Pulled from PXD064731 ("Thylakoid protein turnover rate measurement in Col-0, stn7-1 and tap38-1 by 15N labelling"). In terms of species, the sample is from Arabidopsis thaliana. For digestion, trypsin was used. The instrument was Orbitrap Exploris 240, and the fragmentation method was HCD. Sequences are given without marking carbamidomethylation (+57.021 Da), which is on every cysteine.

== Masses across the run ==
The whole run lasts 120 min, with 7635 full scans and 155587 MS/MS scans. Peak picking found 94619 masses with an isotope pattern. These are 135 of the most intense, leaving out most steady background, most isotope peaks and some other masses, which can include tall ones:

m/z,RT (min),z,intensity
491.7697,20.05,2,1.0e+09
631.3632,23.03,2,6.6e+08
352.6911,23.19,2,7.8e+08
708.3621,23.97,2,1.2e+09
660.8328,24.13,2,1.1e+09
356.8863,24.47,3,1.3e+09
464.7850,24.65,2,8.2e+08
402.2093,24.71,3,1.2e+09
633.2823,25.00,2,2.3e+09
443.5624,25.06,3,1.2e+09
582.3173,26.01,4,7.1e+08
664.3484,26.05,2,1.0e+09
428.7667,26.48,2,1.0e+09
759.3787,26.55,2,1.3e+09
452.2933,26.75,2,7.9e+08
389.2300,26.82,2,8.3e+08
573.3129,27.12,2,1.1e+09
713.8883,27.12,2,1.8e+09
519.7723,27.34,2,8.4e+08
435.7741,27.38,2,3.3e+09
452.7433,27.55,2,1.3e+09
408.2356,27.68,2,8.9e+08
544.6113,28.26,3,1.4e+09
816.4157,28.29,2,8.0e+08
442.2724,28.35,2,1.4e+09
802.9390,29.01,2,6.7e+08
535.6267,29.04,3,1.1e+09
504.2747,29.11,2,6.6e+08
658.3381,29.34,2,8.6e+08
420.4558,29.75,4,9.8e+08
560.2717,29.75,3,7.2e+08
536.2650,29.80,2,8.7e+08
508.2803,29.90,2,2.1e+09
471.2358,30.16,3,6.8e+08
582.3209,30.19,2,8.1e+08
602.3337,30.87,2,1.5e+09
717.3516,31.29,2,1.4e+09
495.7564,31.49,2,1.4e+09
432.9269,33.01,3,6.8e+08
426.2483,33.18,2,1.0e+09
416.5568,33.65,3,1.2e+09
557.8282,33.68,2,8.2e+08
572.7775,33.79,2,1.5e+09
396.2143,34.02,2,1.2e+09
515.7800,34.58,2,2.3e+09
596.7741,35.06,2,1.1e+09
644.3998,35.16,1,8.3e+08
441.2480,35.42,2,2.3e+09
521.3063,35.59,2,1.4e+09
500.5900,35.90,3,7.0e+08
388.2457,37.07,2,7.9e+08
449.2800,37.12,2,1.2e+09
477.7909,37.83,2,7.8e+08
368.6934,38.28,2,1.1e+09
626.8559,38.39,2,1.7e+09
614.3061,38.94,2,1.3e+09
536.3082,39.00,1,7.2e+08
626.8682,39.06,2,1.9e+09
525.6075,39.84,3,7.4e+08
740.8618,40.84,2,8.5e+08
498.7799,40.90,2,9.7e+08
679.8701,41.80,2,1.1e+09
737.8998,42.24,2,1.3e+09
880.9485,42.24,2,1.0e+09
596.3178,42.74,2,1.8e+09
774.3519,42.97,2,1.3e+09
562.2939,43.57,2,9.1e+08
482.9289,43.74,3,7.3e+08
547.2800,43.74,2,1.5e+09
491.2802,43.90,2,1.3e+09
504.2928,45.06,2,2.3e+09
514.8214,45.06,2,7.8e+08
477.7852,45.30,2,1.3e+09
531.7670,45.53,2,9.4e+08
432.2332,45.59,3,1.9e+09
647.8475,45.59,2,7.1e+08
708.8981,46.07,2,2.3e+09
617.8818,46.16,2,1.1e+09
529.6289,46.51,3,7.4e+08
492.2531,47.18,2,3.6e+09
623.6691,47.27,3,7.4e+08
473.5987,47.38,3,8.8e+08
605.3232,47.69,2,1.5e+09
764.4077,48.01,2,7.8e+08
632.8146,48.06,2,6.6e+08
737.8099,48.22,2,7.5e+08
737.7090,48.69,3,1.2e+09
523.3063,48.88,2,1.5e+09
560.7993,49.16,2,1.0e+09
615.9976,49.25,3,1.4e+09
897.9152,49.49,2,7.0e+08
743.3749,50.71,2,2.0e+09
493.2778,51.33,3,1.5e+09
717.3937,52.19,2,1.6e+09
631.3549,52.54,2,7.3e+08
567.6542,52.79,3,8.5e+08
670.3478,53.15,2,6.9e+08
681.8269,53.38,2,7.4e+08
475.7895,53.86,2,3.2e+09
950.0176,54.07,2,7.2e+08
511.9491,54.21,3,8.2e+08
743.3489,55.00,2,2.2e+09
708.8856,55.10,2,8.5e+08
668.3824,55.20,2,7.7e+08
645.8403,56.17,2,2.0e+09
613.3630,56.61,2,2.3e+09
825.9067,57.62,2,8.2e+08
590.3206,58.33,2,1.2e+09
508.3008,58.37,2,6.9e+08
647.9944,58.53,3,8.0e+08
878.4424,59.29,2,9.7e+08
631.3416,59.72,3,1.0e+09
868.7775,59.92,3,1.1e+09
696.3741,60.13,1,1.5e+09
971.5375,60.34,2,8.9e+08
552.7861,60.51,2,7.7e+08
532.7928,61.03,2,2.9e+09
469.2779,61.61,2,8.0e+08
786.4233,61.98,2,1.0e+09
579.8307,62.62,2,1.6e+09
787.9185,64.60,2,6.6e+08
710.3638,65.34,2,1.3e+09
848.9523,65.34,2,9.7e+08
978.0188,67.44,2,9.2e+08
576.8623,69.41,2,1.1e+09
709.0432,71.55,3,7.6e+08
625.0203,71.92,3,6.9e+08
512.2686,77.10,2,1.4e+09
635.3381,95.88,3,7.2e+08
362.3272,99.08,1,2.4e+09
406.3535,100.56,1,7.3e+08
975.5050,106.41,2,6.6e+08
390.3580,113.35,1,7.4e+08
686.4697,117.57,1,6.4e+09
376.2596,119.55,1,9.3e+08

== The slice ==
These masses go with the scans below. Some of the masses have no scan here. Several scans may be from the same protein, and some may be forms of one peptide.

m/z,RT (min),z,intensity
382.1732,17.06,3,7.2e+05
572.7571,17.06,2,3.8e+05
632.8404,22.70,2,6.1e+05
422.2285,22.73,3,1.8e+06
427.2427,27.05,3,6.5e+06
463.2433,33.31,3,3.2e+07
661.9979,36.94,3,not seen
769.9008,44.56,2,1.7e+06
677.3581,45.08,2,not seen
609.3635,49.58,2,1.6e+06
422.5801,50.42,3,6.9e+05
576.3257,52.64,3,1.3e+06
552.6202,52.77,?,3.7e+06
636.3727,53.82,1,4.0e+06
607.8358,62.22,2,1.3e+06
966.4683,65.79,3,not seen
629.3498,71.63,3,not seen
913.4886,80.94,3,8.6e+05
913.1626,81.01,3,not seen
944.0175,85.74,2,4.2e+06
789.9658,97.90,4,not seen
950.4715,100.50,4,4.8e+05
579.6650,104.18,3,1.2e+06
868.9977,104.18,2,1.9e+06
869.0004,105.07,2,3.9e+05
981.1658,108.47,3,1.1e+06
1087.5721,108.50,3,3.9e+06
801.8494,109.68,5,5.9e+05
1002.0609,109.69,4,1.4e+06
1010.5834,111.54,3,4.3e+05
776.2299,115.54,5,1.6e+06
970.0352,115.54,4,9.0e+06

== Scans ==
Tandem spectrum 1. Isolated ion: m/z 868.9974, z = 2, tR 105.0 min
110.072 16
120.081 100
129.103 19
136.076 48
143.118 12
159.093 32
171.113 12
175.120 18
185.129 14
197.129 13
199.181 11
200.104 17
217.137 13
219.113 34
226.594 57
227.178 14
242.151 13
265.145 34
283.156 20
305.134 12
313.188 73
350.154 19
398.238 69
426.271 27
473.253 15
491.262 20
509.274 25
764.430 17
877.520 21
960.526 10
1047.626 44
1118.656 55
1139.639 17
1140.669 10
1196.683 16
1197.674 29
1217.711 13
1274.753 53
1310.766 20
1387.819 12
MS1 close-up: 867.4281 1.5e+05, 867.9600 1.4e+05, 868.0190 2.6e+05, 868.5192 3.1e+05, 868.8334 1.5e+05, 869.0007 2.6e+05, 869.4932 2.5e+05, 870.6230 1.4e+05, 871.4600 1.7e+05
Rank 1: FAMLGVAGILFTDLLR
Confidence: 0.99
Next best: none close
Ions assigned: 120.08 is Imm-F, 1118.66 is y(10), 1274.75 is y(12), 1047.63 is y(9), 219.11 is b(2), 877.52 is y(7), 350.15 is b(3), 175.12 is y(1), 764.43 is y(6), 242.15 is int. AGI, 1217.71 is y(11), 1387.82 is y(13)

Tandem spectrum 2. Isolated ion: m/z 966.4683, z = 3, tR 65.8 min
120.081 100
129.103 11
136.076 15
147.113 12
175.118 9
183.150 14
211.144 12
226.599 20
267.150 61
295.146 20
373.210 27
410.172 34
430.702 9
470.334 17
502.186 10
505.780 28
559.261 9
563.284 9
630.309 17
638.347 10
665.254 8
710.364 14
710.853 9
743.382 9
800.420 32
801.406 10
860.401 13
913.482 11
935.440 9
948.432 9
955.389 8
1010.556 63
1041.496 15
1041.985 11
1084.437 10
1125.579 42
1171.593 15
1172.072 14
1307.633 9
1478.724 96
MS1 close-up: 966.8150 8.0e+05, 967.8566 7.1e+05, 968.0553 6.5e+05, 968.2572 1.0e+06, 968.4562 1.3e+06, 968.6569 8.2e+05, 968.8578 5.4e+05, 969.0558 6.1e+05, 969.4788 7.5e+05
Rank 1: DGEPGVFIAEAVRPSENFETNDYAIR isolated at M+1
Confidence: 0.45
Next best: none close
Ions assigned: 120.08 is Imm-F, 136.08 is Imm-Y, 1171.59 is y(20)²⁺, 1041.50 is y(18)²⁺, 175.12 is y(1), 710.85 is b(14)-H2O²⁺

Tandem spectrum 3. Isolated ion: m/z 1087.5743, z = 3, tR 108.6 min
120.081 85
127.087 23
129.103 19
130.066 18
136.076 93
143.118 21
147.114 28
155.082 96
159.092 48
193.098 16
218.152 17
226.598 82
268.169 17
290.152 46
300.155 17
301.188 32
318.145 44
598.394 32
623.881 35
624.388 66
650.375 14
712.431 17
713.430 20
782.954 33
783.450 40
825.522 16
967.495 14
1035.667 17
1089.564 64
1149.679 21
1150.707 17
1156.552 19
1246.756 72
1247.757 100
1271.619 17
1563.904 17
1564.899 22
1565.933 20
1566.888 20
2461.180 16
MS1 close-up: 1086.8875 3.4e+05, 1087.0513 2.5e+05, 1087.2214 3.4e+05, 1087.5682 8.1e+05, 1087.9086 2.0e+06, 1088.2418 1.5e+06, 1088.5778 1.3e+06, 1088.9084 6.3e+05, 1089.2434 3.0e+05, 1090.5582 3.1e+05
Rank 1: EGSFFFGLEAALEGLEPGYPGGPLLNPLGLAK
Confidence: 0.45
Next best: EGSFFFGIEAALEGLEPGYPGGPLLNPLGLAK [0.45]
Ions assigned for the leading candidate: 1247.76 is y(13)+i, 136.08 is Imm-Y, 120.08 is Imm-F, 1246.76 is y(13), 318.15 is int. PGY, 623.88 is y(13)²⁺, 598.39 is y(6), 147.11 is y(1), 1564.90 is y(16)+i, 1149.68 is y(12), 129.10 is y(1)-H2O, 1156.55 is b(11), 268.17 is int. GPL, 712.43 is y(7), 1035.67 is y(10), 300.16 is int. GLE, 1563.90 is y(16), 218.15 is y(2), 825.52 is y(8)

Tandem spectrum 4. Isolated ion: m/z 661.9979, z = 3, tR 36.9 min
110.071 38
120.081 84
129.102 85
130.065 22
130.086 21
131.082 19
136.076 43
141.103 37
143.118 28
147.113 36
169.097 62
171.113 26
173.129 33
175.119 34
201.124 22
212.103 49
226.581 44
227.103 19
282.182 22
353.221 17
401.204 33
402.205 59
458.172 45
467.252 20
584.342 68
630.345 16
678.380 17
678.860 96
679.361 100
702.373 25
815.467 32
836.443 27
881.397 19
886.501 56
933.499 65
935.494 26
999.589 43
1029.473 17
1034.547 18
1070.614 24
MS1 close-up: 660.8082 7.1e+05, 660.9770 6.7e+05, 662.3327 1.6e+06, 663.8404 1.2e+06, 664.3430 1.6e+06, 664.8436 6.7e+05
Rank 1: VAPNMDPPQTPSAFMKPR
Confidence: 0.90
Next best: none close
Ions assigned: 679.36 is y(12)²⁺+i, 678.86 is y(12)²⁺, 120.08 is Imm-F, 933.50 is y(8), 458.17 is int. PNMD, 175.12 is y(1), 143.12 is a(2), 836.44 is y(7), 171.11 is b(2), 467.25 is y(8)²⁺, 1034.55 is y(9), 678.38 is y(5)

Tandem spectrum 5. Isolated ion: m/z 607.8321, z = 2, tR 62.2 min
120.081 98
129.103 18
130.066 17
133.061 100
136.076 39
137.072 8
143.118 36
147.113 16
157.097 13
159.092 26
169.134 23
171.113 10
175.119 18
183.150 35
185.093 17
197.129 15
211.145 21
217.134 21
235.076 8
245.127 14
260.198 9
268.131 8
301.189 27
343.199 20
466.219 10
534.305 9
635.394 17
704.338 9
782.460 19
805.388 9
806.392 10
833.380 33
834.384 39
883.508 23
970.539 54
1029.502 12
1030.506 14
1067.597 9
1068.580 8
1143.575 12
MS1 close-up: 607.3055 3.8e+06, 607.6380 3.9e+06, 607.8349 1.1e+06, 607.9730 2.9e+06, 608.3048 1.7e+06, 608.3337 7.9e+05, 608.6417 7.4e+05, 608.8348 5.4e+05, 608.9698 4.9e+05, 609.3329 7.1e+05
Rank 1: FPSTFTFVIR
Confidence: 0.99
Next best: none close
Ions assigned: 120.08 is Imm-F, 970.54 is y(8), 883.51 is y(7), 217.13 is a(2), 782.46 is y(6), 175.12 is y(1), 635.39 is y(5), 245.13 is b(2), 534.31 is y(9)²⁺, 1067.60 is y(9)

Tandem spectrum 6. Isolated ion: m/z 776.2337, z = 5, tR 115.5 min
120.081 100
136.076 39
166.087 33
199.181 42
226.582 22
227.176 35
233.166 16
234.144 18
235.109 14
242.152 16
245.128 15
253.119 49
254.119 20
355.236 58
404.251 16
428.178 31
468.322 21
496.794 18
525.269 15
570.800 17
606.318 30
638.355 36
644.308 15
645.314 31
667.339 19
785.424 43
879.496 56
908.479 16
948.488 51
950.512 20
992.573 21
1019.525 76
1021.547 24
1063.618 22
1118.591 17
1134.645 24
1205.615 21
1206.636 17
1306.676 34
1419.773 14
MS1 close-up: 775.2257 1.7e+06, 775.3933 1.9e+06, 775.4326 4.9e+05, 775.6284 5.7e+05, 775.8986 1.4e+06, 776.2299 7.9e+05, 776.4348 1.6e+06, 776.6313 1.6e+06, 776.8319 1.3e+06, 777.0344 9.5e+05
Rank 1: IIQLPQGELAAPTNDINTTVALALLTSVAYFYAGLSK
Confidence: 0.90
Next best: none close
Ions assigned: 120.08 is Imm-F, 1019.53 is y(9), 355.24 is b(3), 879.50 is b(8), 948.49 is y(8), 785.42 is y(7), 199.18 is a(2), 136.08 is Imm-Y, 638.36 is y(6), 227.18 is b(2), 1306.68 is y(12), 428.18 is int. PTND, 1134.65 is b(11), 1063.62 is b(10), 992.57 is b(9), 468.32 is b(4), 1205.62 is y(11), 234.14 is y(2), 1118.59 is y(10), 242.15 is int. IQ, 404.25 is y(4), 525.27 is int. PQGEL, 235.11 is int. AY, 1419.77 is y(13)

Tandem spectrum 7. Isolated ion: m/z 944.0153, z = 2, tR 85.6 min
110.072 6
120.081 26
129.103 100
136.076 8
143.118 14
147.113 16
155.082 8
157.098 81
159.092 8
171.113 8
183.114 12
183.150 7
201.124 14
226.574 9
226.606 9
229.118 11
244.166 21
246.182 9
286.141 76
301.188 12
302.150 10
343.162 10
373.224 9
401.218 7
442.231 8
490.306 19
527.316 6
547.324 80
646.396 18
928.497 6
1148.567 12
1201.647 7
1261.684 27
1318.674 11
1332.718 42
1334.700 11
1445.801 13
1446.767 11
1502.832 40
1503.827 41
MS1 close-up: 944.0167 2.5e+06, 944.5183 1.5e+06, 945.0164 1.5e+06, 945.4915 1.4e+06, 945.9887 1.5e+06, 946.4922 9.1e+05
Rank 1: VGIN(deam)GRSVKM(ox)VPASEVVK
Confidence: 0.45
Next best: none close
Ions assigned: 129.10 is a(2), 157.10 is b(2), 286.14 is int. GIN(deam), 1503.83 is y(14)+i, 1502.83 is y(14), 147.11 is y(1), 343.16 is int. GIN(deam)G, 246.18 is y(2), 442.23 is b(5)

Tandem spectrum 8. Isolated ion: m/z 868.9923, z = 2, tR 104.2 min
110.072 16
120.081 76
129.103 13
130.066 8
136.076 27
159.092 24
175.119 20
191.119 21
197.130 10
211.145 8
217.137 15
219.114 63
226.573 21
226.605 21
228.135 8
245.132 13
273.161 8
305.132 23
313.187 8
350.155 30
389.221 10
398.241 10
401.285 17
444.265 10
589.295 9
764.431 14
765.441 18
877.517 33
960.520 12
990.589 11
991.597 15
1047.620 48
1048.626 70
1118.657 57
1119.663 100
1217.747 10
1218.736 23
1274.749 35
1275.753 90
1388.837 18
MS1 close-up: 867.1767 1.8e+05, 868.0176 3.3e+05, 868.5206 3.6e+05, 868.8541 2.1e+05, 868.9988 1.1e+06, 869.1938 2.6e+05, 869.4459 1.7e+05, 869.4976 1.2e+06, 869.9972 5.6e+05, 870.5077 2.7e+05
Same precursor as scan 1. The peaks in common include that scan's b(2), b(3), y(1), y(6), y(7), y(9), y(10) and y(12).
Rank 1: FAMLGVAGILFTDLLR
Confidence: 0.99
Next best: none close
Ions assigned: 120.08 is Imm-F, 219.11 is b(2), 1118.66 is y(10), 1047.62 is y(9), 1274.75 is y(12), 877.52 is y(7), 350.16 is b(3), 191.12 is a(2), 175.12 is y(1), 401.29 is y(3), 217.14 is int. ML-CO, 764.43 is y(6), 245.13 is int. ML, 990.59 is y(8), 228.14 is int. GVA

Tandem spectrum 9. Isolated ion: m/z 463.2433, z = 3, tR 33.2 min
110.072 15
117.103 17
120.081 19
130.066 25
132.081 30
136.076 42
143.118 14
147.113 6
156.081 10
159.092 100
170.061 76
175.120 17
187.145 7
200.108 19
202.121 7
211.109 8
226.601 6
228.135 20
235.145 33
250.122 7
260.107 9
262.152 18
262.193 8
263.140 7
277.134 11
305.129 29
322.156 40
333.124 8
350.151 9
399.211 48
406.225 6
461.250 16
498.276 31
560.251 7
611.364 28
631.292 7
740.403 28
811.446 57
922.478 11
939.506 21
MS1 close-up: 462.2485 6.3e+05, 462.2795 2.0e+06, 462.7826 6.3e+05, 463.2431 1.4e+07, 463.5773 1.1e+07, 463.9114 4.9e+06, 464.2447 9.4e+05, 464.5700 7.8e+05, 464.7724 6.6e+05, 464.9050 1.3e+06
Rank 1: WYVQAELVHSR
Confidence: 0.99
Next best: none close
Ions assigned: 159.09 is Imm-W, 811.45 is y(7), 399.21 is y(3), 136.08 is Imm-Y, 322.16 is a(2), 235.15 is int. YV-CO, 498.28 is y(4), 740.40 is y(6), 611.36 is y(5), 939.51 is y(8), 228.14 is int. VQ, 200.11 is y(3)²⁺, 262.15 is y(2), 175.12 is y(1), 461.25 is y(8)-H2O²⁺, 110.07 is Imm-H, 922.48 is y(8)-NH3, 350.15 is b(2), 631.29 is b(5)-NH3, 263.14 is int. YV, 560.25 is b(4)-NH3, 406.23 is y(7)²⁺

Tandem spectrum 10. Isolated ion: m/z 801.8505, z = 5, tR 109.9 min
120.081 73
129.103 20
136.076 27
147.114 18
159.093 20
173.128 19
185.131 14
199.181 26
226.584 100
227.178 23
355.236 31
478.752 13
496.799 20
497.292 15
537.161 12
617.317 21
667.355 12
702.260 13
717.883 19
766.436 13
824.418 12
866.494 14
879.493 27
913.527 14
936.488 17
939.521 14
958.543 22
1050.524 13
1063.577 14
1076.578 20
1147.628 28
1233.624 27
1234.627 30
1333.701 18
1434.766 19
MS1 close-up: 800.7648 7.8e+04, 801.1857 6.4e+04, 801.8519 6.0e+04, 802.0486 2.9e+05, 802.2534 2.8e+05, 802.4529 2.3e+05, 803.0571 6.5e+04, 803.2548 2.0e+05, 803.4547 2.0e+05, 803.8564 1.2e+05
Compared with scan 6, the neutral mass is about 128.08 Da heavier. Shared peaks include that scan's b(2), b(3) and b(8). Shifted by that mass: that scan's y(6) to 766.44 (y(7) here), y(7) to 913.53 (y(8) here), y(8) to 1076.58 (y(9) here), y(9) to 1147.63 (y(10) here), y(11) to 1333.70 (y(12) here).
Rank 1: IIQLPQGELAAPTNDINTTVALALLTSVAYFYAGLSKK
Confidence: 0.90
Next best: none close
Ions assigned: 120.08 is Imm-F, 355.24 is b(3), 1147.63 is y(10), 879.49 is b(8), 136.08 is Imm-Y, 199.18 is a(2), 227.18 is b(2), 958.54 is y(18)²⁺, 129.10 is y(1)-H2O, 1076.58 is y(9), 717.88 is y(13)²⁺, 1434.77 is y(13), 1333.70 is y(12), 147.11 is y(1), 913.53 is y(8), 866.49 is y(16)²⁺, 766.44 is y(7), 667.36 is y(12)²⁺

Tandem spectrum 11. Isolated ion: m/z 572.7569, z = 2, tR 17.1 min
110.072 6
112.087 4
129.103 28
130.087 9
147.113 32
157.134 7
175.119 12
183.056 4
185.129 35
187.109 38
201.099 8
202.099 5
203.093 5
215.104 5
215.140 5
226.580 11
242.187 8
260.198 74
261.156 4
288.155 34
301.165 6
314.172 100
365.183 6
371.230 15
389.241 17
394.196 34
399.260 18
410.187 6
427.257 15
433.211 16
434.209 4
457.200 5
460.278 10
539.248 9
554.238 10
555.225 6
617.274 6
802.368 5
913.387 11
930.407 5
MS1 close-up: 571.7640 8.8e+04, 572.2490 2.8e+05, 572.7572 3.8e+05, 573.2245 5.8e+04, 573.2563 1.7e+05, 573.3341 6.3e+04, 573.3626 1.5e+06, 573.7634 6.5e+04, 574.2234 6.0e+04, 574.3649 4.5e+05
Rank 1: DVQNAHDW(diox)K
Confidence: 0.90
Next best: none close
Ions assigned: 187.11 is a(2), 147.11 is y(1), 129.10 is y(1)-H2O, 913.39 is y(7)-NH3, 130.09 is y(1)-NH3, 617.27 is y(4), 365.18 is y(2), 110.07 is Imm-H, 930.41 is y(7), 457.20 is b(4), 215.10 is b(2)

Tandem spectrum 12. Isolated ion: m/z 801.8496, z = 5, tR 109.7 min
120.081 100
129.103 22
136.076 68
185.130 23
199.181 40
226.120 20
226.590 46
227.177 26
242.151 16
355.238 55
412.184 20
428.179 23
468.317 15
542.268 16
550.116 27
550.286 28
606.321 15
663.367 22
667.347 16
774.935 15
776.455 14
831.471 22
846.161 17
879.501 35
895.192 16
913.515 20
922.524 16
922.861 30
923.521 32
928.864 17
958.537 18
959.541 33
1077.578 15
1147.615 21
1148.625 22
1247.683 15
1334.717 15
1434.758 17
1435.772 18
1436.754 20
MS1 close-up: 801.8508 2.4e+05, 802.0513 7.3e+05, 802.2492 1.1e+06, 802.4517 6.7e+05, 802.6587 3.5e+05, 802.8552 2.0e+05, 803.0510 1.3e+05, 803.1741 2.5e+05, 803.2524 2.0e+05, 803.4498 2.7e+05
The same precursor as scan 10 and at about the same time. The peaks in common include that scan's b(2), b(3), b(8), y(8), y(10), y(13) and y(18)²⁺.
Rank 1: IIQLPQGELAAPTNDINTTVALALLTSVAYFYAGLSKK
Confidence: 0.60
Next best: none close
Ions assigned: 120.08 is Imm-F, 136.08 is Imm-Y, 355.24 is b(3), 199.18 is a(2), 879.50 is b(8), 227.18 is b(2), 185.13 is int. LA, 428.18 is int. PTND, 129.10 is y(1)-H2O, 1148.63 is y(10)+i, 1147.62 is y(10), 226.12 is int. PQ, 412.18 is int. PQGE, 913.52 is y(8), 958.54 is y(18)²⁺, 1435.77 is y(13)+i, 1434.76 is y(13), 242.15 is int. IQ, 468.32 is b(4)

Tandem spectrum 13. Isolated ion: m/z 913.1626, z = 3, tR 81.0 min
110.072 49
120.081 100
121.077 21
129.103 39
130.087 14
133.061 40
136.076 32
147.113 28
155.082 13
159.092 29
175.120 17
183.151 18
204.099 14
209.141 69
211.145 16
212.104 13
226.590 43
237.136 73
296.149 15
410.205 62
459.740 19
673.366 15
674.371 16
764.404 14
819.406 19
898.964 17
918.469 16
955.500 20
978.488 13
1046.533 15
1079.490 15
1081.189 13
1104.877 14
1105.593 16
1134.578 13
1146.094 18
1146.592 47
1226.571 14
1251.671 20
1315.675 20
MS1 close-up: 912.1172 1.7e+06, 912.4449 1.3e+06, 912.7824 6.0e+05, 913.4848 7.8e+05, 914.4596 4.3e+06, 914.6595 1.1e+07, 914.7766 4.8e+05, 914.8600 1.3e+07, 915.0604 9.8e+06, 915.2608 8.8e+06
Rank 1: HVPIPIDFYQVLGAQTHFLTDGIR
Confidence: 0.90
Next best: none close
Ions assigned: 120.08 is Imm-F, 237.14 is b(2), 209.14 is a(2), 110.07 is Imm-H, 1146.59 is y(20)²⁺+i, 136.08 is Imm-Y, 1315.68 is y(12), 1146.09 is y(20)²⁺, 175.12 is y(1), 674.37 is y(6), 764.40 is y(14)²⁺

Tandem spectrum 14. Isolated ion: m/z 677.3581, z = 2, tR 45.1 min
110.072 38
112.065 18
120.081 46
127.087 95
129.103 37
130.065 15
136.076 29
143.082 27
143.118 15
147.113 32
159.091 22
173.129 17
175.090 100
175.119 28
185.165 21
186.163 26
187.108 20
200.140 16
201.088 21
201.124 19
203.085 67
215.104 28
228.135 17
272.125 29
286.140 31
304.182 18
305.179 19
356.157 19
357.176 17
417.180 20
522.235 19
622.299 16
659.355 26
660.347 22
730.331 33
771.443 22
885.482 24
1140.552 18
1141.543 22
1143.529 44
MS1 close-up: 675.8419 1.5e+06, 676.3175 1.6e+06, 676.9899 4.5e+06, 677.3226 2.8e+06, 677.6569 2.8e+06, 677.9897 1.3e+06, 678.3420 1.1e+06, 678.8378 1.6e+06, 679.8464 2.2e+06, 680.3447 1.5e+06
Rank 1: (ac)-AAGGGINPTVAVER
Confidence: 0.25
Next best: none close
Ions assigned: 175.12 is y(1), 885.48 is y(8), 771.44 is y(7), 356.16 is b(5)

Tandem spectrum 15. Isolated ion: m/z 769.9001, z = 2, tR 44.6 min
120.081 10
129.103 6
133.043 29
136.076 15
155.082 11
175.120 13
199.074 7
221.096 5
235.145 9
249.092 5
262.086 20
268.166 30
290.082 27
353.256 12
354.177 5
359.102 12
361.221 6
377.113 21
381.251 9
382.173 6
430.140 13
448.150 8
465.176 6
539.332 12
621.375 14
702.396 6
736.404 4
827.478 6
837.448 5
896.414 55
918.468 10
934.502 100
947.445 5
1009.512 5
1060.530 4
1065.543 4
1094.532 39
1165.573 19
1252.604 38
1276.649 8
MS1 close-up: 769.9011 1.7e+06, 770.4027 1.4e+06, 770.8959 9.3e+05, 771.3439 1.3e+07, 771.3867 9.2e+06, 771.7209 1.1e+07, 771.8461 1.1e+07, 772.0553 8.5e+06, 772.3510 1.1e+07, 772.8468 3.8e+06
Rank 1: YVPGLIPSTYGSER
Confidence: 0.90
Next best: none close
Ions assigned: 896.41 is y(8), 136.08 is Imm-Y, 175.12 is y(1), 235.15 is a(2), 1276.65 is y(12), 827.48 is b(8), 1009.51 is y(9)

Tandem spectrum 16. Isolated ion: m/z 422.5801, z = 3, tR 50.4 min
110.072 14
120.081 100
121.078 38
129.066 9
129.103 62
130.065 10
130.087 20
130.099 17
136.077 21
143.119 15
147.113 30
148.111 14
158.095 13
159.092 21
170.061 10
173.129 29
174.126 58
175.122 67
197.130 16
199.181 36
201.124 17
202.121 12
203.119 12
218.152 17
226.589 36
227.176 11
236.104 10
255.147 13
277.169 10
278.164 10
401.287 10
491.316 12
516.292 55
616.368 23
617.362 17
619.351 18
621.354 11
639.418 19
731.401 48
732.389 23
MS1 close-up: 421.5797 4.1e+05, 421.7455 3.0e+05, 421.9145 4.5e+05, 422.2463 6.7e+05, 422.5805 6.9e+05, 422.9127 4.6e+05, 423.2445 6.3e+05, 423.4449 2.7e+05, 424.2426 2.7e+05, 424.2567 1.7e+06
Rank 1: unknown

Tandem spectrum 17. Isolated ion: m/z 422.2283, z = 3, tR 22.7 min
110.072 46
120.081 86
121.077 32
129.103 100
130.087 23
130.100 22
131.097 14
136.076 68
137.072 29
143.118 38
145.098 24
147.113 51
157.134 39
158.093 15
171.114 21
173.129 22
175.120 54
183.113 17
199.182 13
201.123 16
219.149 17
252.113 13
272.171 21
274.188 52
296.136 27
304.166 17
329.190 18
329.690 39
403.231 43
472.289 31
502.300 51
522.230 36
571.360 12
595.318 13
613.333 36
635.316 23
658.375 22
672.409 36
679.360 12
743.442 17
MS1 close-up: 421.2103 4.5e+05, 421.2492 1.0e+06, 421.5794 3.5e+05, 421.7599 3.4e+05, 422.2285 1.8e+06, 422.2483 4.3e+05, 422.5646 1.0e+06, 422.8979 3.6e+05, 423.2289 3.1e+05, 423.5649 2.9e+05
Rank 1: ASHPELQVEVR
Confidence: 0.99
Next best: none close
Ions assigned: 175.12 is y(1), 274.19 is y(2), 502.30 is y(4), 110.07 is Imm-H, 403.23 is y(3), 613.33 is y(5)-NH3, 522.23 is b(5), 296.14 is b(3), 635.32 is b(6), 743.44 is y(6), 158.09 is y(1)-NH3

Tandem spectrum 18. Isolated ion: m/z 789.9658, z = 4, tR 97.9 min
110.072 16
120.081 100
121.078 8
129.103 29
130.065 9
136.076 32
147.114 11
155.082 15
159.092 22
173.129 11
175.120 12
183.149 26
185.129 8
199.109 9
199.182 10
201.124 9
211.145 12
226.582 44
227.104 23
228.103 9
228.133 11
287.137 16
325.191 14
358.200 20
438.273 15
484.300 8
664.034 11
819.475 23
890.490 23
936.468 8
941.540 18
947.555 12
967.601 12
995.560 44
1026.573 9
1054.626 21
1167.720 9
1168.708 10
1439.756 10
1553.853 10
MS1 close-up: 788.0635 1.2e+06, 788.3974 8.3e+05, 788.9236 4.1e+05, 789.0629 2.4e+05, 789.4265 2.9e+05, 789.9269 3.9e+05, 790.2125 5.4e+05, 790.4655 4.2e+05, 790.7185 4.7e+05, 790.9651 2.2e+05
Rank 1: KYIQPTPILLPINILEDFTKPLSLSFR
Confidence: 0.90
Next best: none close
Ions assigned: 120.08 is Imm-F, 995.56 is y(17)²⁺, 136.08 is Imm-Y, 183.15 is int. PI-CO, 819.48 is y(7), 890.49 is y(15)²⁺, 1054.63 is b(9), 941.54 is b(8), 438.27 is int. LPIN, 325.19 is int. PIN, 947.56 is y(8), 211.15 is int. PI, 175.12 is y(1), 664.03 is y(17)³⁺, 228.13 is int. IN, 173.13 is int. LS-CO, 1439.76 is y(12), 201.12 is int. LS, 199.11 is int. PT, 1167.72 is b(10)

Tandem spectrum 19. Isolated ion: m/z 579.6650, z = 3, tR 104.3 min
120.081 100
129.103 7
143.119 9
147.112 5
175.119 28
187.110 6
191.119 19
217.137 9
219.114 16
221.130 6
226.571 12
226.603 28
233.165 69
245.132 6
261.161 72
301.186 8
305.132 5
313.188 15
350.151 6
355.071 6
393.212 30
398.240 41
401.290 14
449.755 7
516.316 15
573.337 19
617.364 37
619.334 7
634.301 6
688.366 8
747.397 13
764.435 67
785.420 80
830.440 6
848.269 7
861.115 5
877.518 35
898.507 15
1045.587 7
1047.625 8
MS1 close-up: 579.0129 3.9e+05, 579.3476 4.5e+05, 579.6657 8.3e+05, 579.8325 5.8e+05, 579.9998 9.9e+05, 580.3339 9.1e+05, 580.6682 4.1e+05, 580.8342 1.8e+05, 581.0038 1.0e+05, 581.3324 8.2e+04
Same neutral mass as scan 8, at another charge and at about the same time. Shared peaks include that scan's b(2), b(3), y(1), y(3), y(6), y(7) and y(9).
Rank 1: FAMLGVAGILFTDLLR
Confidence: 0.99
Next best: none close
Ions assigned: 120.08 is Imm-F, 261.16 is int. LF, 233.17 is int. LF-CO, 764.44 is y(6), 617.36 is y(5), 877.52 is y(7), 175.12 is y(1), 191.12 is a(2), 219.11 is b(2), 516.32 is y(4), 401.29 is y(3), 747.40 is b(8), 217.14 is int. ML-CO, 1047.63 is y(9), 619.33 is b(6), 350.15 is b(3), 245.13 is int. ML

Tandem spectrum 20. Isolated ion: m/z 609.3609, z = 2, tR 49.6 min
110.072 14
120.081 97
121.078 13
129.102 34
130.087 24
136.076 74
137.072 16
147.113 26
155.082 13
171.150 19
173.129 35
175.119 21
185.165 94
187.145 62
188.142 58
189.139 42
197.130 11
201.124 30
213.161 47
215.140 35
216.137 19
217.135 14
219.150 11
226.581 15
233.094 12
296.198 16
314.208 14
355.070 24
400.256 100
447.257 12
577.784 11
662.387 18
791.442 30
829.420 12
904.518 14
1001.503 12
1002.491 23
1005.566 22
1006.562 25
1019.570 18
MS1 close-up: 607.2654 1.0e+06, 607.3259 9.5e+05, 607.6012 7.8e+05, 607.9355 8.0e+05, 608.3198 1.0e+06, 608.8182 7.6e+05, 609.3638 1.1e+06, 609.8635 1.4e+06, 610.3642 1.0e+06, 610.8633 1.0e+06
Rank 1: VLTLEYVPGVK
Confidence: 0.99
Next best: none close
Ions assigned: 400.26 is y(4), 185.17 is a(2), 136.08 is Imm-Y, 187.15 is int. LT-CO, 213.16 is b(2), 215.14 is int. LT, 129.10 is y(1)-H2O, 147.11 is y(1), 1006.56 is y(9)+i, 130.09 is y(1)-NH3, 1005.57 is y(9), 662.39 is y(6), 296.20 is b(3)-H2O, 904.52 is y(8), 314.21 is b(3), 155.08 is int. PG, 197.13 is int. VP

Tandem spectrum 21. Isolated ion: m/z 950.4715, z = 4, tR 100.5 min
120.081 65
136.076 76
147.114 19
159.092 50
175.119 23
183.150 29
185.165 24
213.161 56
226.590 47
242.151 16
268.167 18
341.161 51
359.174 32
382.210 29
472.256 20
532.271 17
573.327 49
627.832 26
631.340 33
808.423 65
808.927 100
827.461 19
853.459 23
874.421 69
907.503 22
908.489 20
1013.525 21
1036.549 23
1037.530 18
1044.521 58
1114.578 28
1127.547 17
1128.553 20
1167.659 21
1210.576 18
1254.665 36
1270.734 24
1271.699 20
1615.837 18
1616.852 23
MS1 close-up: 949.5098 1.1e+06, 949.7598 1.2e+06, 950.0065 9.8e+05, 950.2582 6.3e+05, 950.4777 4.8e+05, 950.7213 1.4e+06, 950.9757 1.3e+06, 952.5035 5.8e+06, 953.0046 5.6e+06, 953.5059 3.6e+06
Rank 1: ATWLPGLNPPPYLDGNLAGDYGFDPLGLGEDPESLK
Confidence: 0.60
Next best: none close
Ions assigned: 136.08 is Imm-Y, 874.42 is y(8), 120.08 is Imm-F, 1044.52 is y(10), 341.16 is b(3)-H2O, 159.09 is Imm-W, 573.33 is y(5), 1254.67 is y(12), 359.17 is b(3), 382.21 is int. PGLN, 627.83 is y(12)²⁺, 853.46 is b(8), 472.26 is b(4), 147.11 is y(1), 268.17 is int. LPG, 242.15 is int. LAG

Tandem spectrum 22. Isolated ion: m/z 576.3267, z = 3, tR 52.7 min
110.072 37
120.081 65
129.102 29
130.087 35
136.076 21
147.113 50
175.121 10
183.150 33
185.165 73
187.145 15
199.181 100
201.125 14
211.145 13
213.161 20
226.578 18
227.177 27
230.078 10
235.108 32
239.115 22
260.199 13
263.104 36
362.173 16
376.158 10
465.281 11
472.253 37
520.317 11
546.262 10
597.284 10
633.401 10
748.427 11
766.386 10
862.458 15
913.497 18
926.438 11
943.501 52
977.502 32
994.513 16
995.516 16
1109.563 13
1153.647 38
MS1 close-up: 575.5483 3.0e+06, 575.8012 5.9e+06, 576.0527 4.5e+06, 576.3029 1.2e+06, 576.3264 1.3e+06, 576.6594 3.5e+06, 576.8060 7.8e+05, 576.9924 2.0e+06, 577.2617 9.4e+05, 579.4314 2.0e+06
Rank 1: LVDFVPLPQAYHSIK
Confidence: 0.90
Next best: none close
Ions assigned: 185.17 is a(2), 120.08 is Imm-F, 943.50 is y(8), 147.11 is y(1), 1153.65 is y(10), 472.25 is y(8)²⁺, 110.07 is Imm-H, 263.10 is int. DF, 130.09 is y(1)-NH3, 183.15 is int. PL-CO, 235.11 is int. AY, 129.10 is y(1)-H2O, 136.08 is Imm-Y, 213.16 is b(2), 362.17 is int. VDF, 201.13 is int. SI, 211.15 is int. PL, 260.20 is y(2), 597.28 is int. PQAYH

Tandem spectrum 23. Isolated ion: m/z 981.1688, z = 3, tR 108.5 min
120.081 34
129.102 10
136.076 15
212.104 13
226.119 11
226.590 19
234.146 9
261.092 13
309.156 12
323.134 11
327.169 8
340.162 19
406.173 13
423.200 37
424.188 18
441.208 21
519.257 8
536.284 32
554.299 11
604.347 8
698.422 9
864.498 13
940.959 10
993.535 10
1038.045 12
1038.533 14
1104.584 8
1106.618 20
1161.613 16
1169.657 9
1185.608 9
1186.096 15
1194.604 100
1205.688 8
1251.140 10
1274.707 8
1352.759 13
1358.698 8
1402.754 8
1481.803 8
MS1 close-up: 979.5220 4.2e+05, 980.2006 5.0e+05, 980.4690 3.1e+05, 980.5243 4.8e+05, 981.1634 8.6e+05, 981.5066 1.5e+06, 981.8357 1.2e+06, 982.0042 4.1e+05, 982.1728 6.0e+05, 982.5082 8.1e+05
Rank 1: NPQTIPTDGQNFFEFVLEFIRDVSK
Confidence: 0.99
Next best: none close
Ions assigned: 1194.60 is y(20)²⁺, 423.20 is b(4)-H2O, 120.08 is Imm-F, 536.28 is b(5)-H2O, 441.21 is b(4), 1106.62 is y(9), 340.16 is b(3), 424.19 is b(4)-NH3, 1186.10 is y(20)-NH3²⁺, 212.10 is b(2), 864.50 is y(7), 1352.76 is y(11), 1038.05 is y(17)²⁺, 309.16 is int. PQT-H2O, 226.12 is int. PQ, 323.13 is b(3)-NH3, 554.30 is b(5), 993.54 is y(8), 1251.14 is y(21)²⁺, 129.10 is y(1)-H2O, 1185.61 is y(20)-H2O²⁺, 234.15 is y(2), 327.17 is int. PQT, 1205.69 is y(10), 604.35 is y(5), 1481.80 is y(12)

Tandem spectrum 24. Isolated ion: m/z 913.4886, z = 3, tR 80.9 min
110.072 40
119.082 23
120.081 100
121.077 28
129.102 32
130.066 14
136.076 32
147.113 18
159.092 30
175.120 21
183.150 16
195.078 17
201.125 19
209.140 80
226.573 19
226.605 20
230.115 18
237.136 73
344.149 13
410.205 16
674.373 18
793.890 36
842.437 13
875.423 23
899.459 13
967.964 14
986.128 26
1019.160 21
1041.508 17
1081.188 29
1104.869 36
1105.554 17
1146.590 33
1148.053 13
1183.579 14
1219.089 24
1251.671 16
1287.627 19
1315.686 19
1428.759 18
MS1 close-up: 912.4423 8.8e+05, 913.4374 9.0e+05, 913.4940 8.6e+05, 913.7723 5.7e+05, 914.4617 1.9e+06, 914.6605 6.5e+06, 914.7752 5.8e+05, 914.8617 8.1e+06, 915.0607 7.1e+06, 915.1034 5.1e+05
Rank 1: HVPIPIDFYQ(deam)VLGAQTHFLTDGIR
Confidence: 0.50
Next best: HVPIPIDFYQVLGAQTHFLTDGIR isolated at M+1 [0.05]
Ions assigned for the leading candidate: 120.08 is Imm-F, 209.14 is a(2), 237.14 is b(2), 110.07 is Imm-H, 1146.59 is y(20)²⁺, 136.08 is Imm-Y, 175.12 is y(1), 1315.69 is y(12), 230.12 is int. QT, 674.37 is y(6), 1428.76 is y(13), 1041.51 is y(18)²⁺, 1251.67 is y(22)²⁺

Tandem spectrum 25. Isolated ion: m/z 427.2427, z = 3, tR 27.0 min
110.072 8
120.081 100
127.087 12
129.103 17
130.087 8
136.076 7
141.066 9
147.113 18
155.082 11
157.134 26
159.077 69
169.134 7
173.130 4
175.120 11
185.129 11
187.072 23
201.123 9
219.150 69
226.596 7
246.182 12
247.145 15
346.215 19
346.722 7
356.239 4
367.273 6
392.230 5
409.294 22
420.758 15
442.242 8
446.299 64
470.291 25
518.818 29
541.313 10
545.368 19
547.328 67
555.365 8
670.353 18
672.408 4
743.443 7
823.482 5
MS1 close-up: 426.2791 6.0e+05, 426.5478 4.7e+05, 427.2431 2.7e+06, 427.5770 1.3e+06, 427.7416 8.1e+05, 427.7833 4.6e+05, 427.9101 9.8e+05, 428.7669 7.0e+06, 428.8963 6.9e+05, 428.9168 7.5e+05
Rank 1: DAGPVERPILGR
Confidence: 0.99
Next best: none close
Ions assigned: 159.08 is a(2), 547.33 is y(10)²⁺, 518.82 is y(9)²⁺, 470.29 is y(8)²⁺, 187.07 is b(2), 346.22 is y(9)³⁺, 420.76 is y(7)²⁺, 175.12 is y(1), 555.37 is y(5), 823.48 is y(7)-NH3, 356.24 is y(6)²⁺

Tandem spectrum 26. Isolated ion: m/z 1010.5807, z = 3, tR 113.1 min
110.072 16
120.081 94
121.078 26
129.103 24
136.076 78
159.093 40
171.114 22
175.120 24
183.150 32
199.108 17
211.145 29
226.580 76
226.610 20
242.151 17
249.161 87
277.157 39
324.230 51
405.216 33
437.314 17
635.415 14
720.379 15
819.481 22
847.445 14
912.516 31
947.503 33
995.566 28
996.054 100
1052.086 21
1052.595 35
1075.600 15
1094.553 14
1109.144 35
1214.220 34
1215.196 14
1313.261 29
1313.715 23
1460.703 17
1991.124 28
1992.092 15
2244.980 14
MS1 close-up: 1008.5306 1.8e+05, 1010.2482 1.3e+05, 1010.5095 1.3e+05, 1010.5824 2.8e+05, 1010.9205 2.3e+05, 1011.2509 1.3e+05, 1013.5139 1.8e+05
Rank 1: YIQPTPILLPIN(deam)ILEDFTKPLSLSFR
Confidence: 0.80
Next best: none close
Ions assigned: 996.05 is y(17)²⁺, 120.08 is Imm-F, 249.16 is a(2), 136.08 is Imm-Y, 324.23 is int. PIL, 277.16 is b(2), 1109.14 is y(19)²⁺, 1052.60 is y(18)²⁺, 1214.22 is y(21)²⁺, 405.22 is b(3), 183.15 is int. PI-CO, 211.15 is int. PI, 1313.26 is y(23)²⁺, 1991.12 is y(17), 175.12 is y(1), 819.48 is y(7), 171.11 is int. PT-CO, 242.15 is int. IQ, 199.11 is int. PT, 437.31 is int. PILL, 720.38 is y(12)²⁺, 635.42 is int. PTPILL

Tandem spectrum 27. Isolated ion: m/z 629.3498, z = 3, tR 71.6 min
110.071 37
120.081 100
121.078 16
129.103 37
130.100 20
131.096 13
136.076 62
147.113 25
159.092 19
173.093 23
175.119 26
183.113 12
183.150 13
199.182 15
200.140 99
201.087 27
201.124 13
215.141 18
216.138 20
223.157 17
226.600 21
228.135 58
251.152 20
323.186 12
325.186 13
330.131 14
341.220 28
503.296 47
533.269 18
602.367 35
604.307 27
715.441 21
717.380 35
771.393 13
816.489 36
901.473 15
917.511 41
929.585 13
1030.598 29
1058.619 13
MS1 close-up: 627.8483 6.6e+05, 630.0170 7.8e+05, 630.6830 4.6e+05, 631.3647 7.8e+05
Rank 1: NILWSVGGGGASALVGGLTR isolated at M+1
Confidence: 0.90
Next best: none close
Ions assigned: 200.14 is a(2), 228.14 is b(2), 503.30 is y(5), 602.37 is y(6), 341.22 is b(3), 175.12 is y(1), 715.44 is y(7), 159.09 is Imm-W

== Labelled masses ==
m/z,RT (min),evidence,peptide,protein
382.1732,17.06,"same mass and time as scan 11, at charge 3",DVQNAHDW(diox)K,LHCA5
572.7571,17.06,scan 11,DVQNAHDW(diox)K,LHCA5
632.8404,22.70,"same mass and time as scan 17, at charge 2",ASHPELQVEVR,hypothetical protein (A0A7G2EWY5)
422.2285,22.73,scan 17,ASHPELQVEVR,hypothetical protein (A0A7G2EWY5)
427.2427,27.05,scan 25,DAGPVERPILGR,YchF1
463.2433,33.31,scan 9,WYVQAELVHSR,LHCA5
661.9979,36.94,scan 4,VAPNMDPPQTPSAFMKPR,At5g47030
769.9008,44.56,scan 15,YVPGLIPSTYGSER,AT3G11560 protein (Q8H0W4)
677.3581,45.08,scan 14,(ac)-AAGGGINPTVAVER (only a guess),"LHCA5, if the peptide is right"
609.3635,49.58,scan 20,VLTLEYVPGVK,ABC1K7
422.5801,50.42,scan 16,no label,-
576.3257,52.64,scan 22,LVDFVPLPQAYHSIK,AT3G11560 protein (Q8H0W4)
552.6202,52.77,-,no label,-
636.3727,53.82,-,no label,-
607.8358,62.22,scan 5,FPSTFTFVIR,ABC1K7
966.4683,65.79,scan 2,DGEPGVFIAEAVRPSENFETNDYAIR isolated at M+1 (only a guess),"ARC6, if the peptide is right"
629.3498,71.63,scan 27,NILWSVGGGGASALVGGLTR isolated at M+1,ARC6
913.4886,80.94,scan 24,HVPIPIDFYQ(deam)VLGAQTHFLTDGIR (only a guess),"ARC6, if the peptide is right"
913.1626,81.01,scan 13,HVPIPIDFYQVLGAQTHFLTDGIR,ARC6
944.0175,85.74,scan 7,VGIN(deam)GRSVKM(ox)VPASEVVK (only a guess),"ABC1K7, if the peptide is right"
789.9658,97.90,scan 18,KYIQPTPILLPINILEDFTKPLSLSFR,atpI
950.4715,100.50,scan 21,ATWLPGLNPPPYLDGNLAGDYGFDPLGLGEDPESLK (uncertain),"LHCA5, if the peptide is right"
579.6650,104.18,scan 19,FAMLGVAGILFTDLLR,LHCA5
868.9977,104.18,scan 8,FAMLGVAGILFTDLLR,LHCA5
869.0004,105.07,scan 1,FAMLGVAGILFTDLLR,LHCA5
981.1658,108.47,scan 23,NPQTIPTDGQNFFEFVLEFIRDVSK,atpI
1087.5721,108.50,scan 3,EGSFFFGLEAALEGLEPGYPGGPLLNPLGLAK (I or L uncertain),LHCA5
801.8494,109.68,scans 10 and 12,IIQLPQGELAAPTNDINTTVALALLTSVAYFYAGLSKK,atpI
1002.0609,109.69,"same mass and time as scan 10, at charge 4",IIQLPQGELAAPTNDINTTVALALLTSVAYFYAGLSKK,atpI
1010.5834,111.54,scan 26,YIQPTPILLPIN(deam)ILEDFTKPLSLSFR (uncertain),"atpI, if the peptide is right"
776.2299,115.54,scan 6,IIQLPQGELAAPTNDINTTVALALLTSVAYFYAGLSK,atpI
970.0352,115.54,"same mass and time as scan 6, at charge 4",IIQLPQGELAAPTNDINTTVALALLTSVAYFYAGLSK,atpI

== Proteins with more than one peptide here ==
- Scans 1, 3, 8, 9, 11 and 19: 4 peptides of Photosystem I chlorophyll a/b-binding protein 5, chloroplastic (LHCA5, Q9C639). These scans cover residues 83-109 and 163-203 of its 256 residues. Scans 14 and 21 may belong here too.
- Scans 5 and 20: 2 peptides of Protein ACTIVITY OF BC1 COMPLEX KINASE 7, chloroplastic (ABC1K7, B9DGY1). These scans cover residues 373-383 and 528-537 of its 695 residues. Scan 7 may belong here too.
- Scans 6, 10, 18 and 23: 4 peptides of ATP synthase subunit a, chloroplastic (atpI, P56758). These scans cover residues 62-86, 121-158 and 165-191 of its 249 residues. Scans 12 and 26 may belong here too.
- Scans 13 and 27: 2 peptides of Protein ACCUMULATION AND REPLICATION OF CHLOROPLASTS 6, chloroplastic (ARC6, Q9FIG9). These scans cover residues 83-106 and 296-315 of its 801 residues. Scans 2 and 24 may belong here too.
- Scans 15 and 22: 2 peptides of AT3G11560 protein (At3g11560, Q8H0W4). These scans cover residues 301-315 and 830-843 of its 872 residues.